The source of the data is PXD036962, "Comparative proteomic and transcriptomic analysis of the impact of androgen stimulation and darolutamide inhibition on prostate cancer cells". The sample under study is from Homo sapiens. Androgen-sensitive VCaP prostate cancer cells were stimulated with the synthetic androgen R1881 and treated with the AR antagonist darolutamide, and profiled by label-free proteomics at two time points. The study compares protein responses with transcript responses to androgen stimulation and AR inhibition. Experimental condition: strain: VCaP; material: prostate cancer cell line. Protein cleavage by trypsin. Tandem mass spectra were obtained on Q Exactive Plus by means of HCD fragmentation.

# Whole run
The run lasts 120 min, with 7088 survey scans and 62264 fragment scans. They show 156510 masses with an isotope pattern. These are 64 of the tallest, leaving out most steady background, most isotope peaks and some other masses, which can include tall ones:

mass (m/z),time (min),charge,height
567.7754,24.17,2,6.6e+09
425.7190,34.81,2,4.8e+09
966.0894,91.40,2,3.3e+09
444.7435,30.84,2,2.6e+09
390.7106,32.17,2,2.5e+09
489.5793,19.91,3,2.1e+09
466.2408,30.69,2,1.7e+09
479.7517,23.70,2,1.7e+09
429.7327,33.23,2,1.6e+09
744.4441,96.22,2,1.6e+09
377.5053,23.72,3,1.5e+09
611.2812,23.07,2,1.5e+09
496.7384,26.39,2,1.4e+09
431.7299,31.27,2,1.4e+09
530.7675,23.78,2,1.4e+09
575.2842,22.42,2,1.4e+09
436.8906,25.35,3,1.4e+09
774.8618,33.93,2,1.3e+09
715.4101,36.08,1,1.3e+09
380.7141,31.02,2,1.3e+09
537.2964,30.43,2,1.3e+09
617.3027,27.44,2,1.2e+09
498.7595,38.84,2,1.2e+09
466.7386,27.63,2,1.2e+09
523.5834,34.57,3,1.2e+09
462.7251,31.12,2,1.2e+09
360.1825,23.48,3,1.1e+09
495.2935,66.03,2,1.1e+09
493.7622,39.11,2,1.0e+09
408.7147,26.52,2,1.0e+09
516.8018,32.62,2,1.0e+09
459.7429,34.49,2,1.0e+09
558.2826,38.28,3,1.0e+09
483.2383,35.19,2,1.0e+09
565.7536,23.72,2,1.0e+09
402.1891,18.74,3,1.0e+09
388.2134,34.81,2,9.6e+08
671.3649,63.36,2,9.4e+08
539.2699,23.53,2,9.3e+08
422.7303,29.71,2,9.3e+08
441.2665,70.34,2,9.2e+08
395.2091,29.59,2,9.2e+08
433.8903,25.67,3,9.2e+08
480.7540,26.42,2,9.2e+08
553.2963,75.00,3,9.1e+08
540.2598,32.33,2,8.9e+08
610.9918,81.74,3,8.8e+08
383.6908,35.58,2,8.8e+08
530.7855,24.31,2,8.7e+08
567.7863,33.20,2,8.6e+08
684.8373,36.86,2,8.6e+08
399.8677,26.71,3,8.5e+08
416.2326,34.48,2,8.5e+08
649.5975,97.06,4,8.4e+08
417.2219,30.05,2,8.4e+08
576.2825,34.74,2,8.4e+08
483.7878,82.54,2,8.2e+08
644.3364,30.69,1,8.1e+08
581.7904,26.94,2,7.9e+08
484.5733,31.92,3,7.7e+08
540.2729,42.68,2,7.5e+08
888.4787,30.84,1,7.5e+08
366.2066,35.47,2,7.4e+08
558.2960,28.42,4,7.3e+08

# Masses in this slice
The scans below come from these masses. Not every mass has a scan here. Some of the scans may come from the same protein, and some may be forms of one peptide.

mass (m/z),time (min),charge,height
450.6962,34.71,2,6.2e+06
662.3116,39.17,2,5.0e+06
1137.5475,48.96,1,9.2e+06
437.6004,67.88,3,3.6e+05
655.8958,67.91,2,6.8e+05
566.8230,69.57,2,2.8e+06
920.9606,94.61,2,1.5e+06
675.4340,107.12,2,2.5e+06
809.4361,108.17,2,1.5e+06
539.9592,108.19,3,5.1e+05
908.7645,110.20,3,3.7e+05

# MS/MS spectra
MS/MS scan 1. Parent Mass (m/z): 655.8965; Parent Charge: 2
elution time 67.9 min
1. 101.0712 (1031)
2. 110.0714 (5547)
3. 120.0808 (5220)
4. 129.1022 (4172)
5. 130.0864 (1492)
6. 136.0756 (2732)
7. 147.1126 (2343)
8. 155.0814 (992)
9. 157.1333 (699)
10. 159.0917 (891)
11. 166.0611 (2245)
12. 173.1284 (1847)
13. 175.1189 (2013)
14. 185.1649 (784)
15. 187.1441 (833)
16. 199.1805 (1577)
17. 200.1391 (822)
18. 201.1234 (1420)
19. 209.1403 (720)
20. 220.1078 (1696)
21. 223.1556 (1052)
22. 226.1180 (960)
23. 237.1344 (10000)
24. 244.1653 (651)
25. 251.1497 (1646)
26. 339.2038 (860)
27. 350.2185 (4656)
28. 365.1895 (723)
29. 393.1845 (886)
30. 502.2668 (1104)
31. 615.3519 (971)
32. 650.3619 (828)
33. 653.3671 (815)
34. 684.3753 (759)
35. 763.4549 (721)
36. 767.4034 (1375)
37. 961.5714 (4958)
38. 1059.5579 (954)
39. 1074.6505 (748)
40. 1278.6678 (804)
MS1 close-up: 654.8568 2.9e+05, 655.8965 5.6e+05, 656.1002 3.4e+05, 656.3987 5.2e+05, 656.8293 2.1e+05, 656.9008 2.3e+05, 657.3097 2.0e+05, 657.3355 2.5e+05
Hits:
1. VHIPGAIYLSIK, 90%
Peak annotations: 110.0714 (imm. H), 129.1022 (y1-H2O+), 130.0864 (y1-NH3+), 136.0756 (imm. Y), 147.1126 (y1+), 155.0814 (int(PG)), 173.1284 (int(LS-CO)), 201.1234 (int(LS)), 209.1403 (a2+), 223.1556 (int(HI-CO)), 226.1180 (int(PGA)), 237.1344 (b2+), 251.1497 (int(HI)), 339.2038 (int(IPGA)), 350.2185 (b3+), 502.2668 (int(PGAIY)), 615.3519 (int(PGAIYL)), 961.5714 (y9+), 1074.6505 (y10+)

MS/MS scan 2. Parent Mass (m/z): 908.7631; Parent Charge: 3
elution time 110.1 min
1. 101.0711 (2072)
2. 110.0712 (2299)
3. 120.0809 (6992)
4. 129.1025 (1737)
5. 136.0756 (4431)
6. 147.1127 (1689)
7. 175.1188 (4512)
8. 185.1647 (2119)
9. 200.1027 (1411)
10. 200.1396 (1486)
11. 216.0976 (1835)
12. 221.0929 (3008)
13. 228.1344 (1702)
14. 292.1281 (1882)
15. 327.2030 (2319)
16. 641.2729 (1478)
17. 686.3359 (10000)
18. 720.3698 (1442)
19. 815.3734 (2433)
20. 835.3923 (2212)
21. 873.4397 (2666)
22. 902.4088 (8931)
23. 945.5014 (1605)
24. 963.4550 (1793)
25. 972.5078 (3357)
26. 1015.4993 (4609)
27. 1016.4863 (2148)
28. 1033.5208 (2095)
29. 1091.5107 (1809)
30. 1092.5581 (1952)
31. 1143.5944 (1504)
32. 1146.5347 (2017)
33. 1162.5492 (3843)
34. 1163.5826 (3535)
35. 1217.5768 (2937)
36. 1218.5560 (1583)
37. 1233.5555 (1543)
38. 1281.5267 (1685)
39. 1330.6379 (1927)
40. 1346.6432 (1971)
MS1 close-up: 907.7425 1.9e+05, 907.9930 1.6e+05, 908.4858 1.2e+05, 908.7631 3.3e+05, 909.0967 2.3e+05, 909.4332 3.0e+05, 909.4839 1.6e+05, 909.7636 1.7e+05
Hits:
1. YGASQVEDM(ox)GNIILAMISEPYNHR, 90%
Peak annotations: 101.0711 (imm. Q), 110.0712 (imm. H), 136.0756 (imm. Y), 175.1188 (y1+), 200.1396 (int(QV-CO)), 216.0976 (int(SQ)), 221.0929 (b2+), 228.1344 (int(QV)), 292.1281 (b3+), 686.3359 (y5+), 815.3734 (y6+), 902.4088 (y7+), 1015.4993 (y8+), 1146.5347 (y9+), 1217.5768 (y10+), 1281.5267 (b12+), 1330.6379 (y11+)

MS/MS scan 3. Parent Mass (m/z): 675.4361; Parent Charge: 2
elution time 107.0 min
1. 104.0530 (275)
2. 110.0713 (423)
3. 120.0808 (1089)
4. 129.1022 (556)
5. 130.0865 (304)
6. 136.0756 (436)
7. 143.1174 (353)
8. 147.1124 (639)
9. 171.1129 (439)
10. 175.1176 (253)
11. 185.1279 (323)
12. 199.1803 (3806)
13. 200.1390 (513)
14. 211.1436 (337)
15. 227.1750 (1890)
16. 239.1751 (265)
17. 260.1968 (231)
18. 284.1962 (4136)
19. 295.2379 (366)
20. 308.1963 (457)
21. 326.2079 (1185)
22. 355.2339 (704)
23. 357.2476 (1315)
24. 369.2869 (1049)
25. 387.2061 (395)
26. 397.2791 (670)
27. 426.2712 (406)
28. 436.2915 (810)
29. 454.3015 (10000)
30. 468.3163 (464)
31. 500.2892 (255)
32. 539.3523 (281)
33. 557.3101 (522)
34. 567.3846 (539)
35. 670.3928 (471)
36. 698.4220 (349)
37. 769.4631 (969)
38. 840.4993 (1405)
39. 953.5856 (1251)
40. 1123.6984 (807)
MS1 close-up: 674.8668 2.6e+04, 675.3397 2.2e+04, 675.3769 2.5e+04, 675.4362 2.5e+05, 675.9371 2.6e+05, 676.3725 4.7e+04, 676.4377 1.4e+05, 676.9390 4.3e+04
Hits:
1. ILGLLAAMLPPLK, 99%
Peak annotations: 104.0530 (imm. M), 129.1022 (y1-H2O+), 130.0865 (y1-NH3+), 143.1174 (int(LG-CO)), 147.1124 (y1+), 171.1129 (int(LG)), 185.1279 (int(LA)), 199.1803 (a2+), 211.1436 (int(LP)), 227.1750 (b2+), 260.1968 (y2+), 284.1962 (b3+), 308.1963 (int(LPP)), 355.2339 (int(GLLA)), 357.2476 (y3+), 369.2869 (a4+), 387.2061 (int(LAAM)), 397.2791 (b4+), 436.2915 (y4-H2O+), 454.3015 (y4+), 567.3846 (y5+), 698.4220 (y6+), 769.4631 (y7+), 840.4993 (y8+), 953.5856 (y9+), 1123.6984 (y11+)

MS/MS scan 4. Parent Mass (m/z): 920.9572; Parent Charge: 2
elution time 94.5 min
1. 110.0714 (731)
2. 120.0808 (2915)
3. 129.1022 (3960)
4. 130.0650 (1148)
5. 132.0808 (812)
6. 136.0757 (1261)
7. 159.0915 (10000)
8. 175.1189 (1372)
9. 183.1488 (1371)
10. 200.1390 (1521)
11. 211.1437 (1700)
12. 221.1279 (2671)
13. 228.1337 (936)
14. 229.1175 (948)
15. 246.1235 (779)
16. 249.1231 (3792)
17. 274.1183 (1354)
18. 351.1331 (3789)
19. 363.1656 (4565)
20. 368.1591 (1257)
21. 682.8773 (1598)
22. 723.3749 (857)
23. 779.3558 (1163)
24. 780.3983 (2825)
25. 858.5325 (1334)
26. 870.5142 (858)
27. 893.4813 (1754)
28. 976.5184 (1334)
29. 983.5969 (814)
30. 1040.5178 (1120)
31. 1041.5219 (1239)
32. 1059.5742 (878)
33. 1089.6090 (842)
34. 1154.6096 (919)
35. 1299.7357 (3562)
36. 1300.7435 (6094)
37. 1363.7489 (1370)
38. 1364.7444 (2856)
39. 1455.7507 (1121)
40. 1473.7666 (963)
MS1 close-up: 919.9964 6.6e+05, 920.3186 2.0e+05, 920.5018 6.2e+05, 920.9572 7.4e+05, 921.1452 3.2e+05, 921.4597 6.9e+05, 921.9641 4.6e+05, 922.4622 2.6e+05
Hits:
1. KLPSPFSLLNSDSSWY, 60%
Peak annotations: 120.0808 (imm. F), 136.0757 (imm. Y), 159.0915 (imm. W), 368.1591 (y2+), 870.5142 (b8+), 983.5969 (b9+), 1455.7507 (b14-H2O+), 1473.7666 (b14+)
Likely also present: TFNLPLLM(ox)LGGGGYTIR (2+), giving 175.1189 (y1+), 249.1231 (b2+), 363.1656 (b3+), 723.3749 (y7+), 780.3983 (y8+), 893.4813 (y9+), 1040.5178 (y10+), 1363.7489 (y13+)

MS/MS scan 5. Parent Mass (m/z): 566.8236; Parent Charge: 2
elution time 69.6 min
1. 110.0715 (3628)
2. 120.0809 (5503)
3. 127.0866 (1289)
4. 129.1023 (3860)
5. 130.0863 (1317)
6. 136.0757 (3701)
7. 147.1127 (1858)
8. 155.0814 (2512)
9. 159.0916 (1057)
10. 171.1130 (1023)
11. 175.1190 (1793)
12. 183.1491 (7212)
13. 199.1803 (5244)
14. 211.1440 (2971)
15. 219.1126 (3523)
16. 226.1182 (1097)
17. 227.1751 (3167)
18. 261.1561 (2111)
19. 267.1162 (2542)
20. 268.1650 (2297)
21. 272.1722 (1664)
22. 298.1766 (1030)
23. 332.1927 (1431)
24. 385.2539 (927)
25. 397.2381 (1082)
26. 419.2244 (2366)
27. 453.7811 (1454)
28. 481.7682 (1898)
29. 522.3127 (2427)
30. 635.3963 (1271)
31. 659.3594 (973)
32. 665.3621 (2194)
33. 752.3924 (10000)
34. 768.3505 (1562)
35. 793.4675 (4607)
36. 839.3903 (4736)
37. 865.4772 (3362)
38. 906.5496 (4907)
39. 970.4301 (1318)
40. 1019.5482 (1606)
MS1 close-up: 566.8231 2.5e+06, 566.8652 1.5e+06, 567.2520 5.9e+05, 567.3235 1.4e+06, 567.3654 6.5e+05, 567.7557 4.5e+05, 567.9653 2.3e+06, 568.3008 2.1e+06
Hits:
1. LGPLSVFSANK, 99%
Peak annotations: 120.0809 (imm. F), 129.1023 (y1-H2O+), 130.0863 (y1-NH3+), 147.1127 (y1+), 171.1130 (b2+), 261.1561 (y2+), 268.1650 (b3+), 298.1766 (int(PLS)), 332.1927 (y3+), 419.2244 (y4+), 481.7682 (y9++), 665.3621 (y6+), 752.3924 (y7+), 865.4772 (y8+), 1019.5482 (y10+)

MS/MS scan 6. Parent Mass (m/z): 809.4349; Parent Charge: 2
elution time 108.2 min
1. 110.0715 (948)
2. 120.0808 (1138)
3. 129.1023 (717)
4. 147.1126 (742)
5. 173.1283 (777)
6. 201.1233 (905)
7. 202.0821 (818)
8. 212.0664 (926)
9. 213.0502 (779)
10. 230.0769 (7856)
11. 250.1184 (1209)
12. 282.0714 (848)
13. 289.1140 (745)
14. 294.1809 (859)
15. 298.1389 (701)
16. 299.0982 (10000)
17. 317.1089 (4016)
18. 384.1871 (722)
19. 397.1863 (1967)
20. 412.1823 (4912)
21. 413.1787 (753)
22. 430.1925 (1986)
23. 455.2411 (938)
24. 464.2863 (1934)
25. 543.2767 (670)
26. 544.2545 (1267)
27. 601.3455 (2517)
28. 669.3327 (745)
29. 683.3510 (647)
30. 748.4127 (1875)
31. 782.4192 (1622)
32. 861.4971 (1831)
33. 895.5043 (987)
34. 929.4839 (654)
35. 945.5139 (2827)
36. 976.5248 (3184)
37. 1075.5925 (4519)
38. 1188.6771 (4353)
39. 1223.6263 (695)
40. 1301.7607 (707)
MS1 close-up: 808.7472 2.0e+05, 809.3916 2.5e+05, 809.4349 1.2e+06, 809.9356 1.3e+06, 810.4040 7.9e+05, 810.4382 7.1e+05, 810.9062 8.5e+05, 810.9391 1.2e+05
Hits:
1. NDSIIVDIFHGLFK, 99%
Peak annotations: 110.0715 (imm. H), 120.0808 (imm. F), 129.1023 (y1-H2O+), 147.1126 (y1+), 173.1283 (int(SI-CO)), 201.1233 (int(SI)), 202.0821 (a2+), 212.0664 (b2-H2O+), 213.0502 (b2-NH3+), 230.0769 (b2+), 289.1140 (a3+), 294.1809 (y2+), 299.0982 (b3-H2O+), 317.1089 (b3+), 412.1823 (b4-H2O+), 430.1925 (b4+), 455.2411 (int(IFHG)), 464.2863 (y4+), 543.2767 (b5+), 601.3455 (y5+), 748.4127 (y6+), 861.4971 (y7+), 976.5248 (y8+), 1075.5925 (y9+), 1188.6771 (y10+), 1301.7607 (y11+)

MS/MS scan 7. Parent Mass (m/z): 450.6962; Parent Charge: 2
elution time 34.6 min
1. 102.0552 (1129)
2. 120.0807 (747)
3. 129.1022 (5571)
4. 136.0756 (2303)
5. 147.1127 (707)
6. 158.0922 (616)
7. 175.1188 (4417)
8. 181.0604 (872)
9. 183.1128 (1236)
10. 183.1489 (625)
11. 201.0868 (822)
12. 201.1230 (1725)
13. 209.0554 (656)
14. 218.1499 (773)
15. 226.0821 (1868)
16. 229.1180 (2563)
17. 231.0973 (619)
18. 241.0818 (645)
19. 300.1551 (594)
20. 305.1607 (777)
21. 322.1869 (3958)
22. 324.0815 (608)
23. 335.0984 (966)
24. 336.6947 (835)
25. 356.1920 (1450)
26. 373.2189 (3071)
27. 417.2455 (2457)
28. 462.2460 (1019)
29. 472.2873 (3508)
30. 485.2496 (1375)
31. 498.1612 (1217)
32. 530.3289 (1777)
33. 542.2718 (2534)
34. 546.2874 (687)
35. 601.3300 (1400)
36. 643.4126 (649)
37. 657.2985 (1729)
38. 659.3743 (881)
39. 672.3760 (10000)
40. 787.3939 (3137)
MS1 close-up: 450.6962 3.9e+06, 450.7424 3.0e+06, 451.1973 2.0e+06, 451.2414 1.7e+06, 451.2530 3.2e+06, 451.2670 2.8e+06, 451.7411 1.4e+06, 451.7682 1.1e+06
Hits:
1. ENDGYFR, 99%
Peak annotations: 102.0552 (a1+), 120.0807 (imm. F), 136.0756 (imm. Y), 158.0922 (y1-NH3+), 175.1188 (y1+), 226.0821 (b2-H2O+), 305.1607 (y2-NH3+), 322.1869 (y2+), 485.2496 (y3+), 542.2718 (y4+), 657.2985 (y5+)
Likely also present: LDAEVPTR (2+), giving 229.1180 (b2+), 300.1551 (b3+), 373.2189 (y3+), 472.2873 (y4+), 601.3300 (y5+), 787.3939 (y7+)

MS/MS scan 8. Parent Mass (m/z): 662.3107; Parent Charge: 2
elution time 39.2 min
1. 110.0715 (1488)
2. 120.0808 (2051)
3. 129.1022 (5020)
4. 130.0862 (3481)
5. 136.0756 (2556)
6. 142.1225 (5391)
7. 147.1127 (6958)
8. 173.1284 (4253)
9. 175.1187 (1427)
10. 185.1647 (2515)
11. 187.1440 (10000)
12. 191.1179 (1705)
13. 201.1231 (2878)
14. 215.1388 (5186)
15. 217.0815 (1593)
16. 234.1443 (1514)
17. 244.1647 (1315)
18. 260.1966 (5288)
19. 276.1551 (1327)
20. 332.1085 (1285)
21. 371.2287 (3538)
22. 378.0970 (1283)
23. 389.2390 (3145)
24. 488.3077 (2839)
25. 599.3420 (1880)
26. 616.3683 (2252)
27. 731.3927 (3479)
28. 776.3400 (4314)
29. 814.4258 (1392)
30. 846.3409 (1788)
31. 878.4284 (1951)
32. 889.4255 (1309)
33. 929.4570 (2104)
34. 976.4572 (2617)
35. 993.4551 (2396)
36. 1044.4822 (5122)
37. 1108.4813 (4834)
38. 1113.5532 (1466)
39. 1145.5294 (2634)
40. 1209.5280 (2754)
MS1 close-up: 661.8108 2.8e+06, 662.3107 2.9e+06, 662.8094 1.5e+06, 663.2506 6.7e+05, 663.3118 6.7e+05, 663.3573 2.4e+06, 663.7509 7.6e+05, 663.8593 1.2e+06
Hits:
1. SLM(ox)SLGNEAEEK, 95%
Peak annotations: 129.1022 (y1-H2O+), 130.0862 (y1-NH3+), 147.1127 (y1+), 173.1284 (a2+), 201.1231 (b2+), 276.1551 (y2+), 776.3400 (y7+), 889.4255 (y8+), 976.4572 (y9+)
Likely also present: ITDDM(ox)DQVELK (2+), giving 215.1388 (b2+), 260.1966 (y2+), 389.2390 (y3+), 488.3077 (y4+), 616.3683 (y5+), 731.3927 (y6+), 878.4284 (y7+), 993.4551 (y8+), 1108.4813 (y9+), 1209.5280 (y10+)

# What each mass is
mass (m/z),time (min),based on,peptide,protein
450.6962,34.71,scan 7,ENDGYFR,RHPN2
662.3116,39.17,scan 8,SLM(ox)SLGNEAEEK,ZZEF1
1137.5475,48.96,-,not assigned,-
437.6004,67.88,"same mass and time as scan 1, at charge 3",VHIPGAIYLSIK,ZZEF1
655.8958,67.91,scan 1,VHIPGAIYLSIK,ZZEF1
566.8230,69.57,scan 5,LGPLSVFSANK,RHPN2
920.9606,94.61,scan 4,KLPSPFSLLNSDSSWY (uncertain),"RHPN2, if the peptide is right"
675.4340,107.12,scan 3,ILGLLAAMLPPLK,ZZEF1
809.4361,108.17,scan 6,NDSIIVDIFHGLFK,USP15
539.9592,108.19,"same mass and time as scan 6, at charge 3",NDSIIVDIFHGLFK,USP15
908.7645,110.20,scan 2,YGASQVEDM(ox)GNIILAMISEPYNHR,ESRP1

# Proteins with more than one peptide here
- Scans 1, 3 and 8: 3 peptides of Zinc finger ZZ-type and EF-hand domain-containing protein 1 (ZZEF1, O43149). These scans cover residues 1392-1403, 2089-2101 and 2718-2729 of its 2961 residues.
- Scans 5 and 7: 2 peptides of Rhophilin-2 (RHPN2, Q8IUC4). These scans cover residues 16-22 and 499-509 of its 686 residues. Scan 4 may belong here too.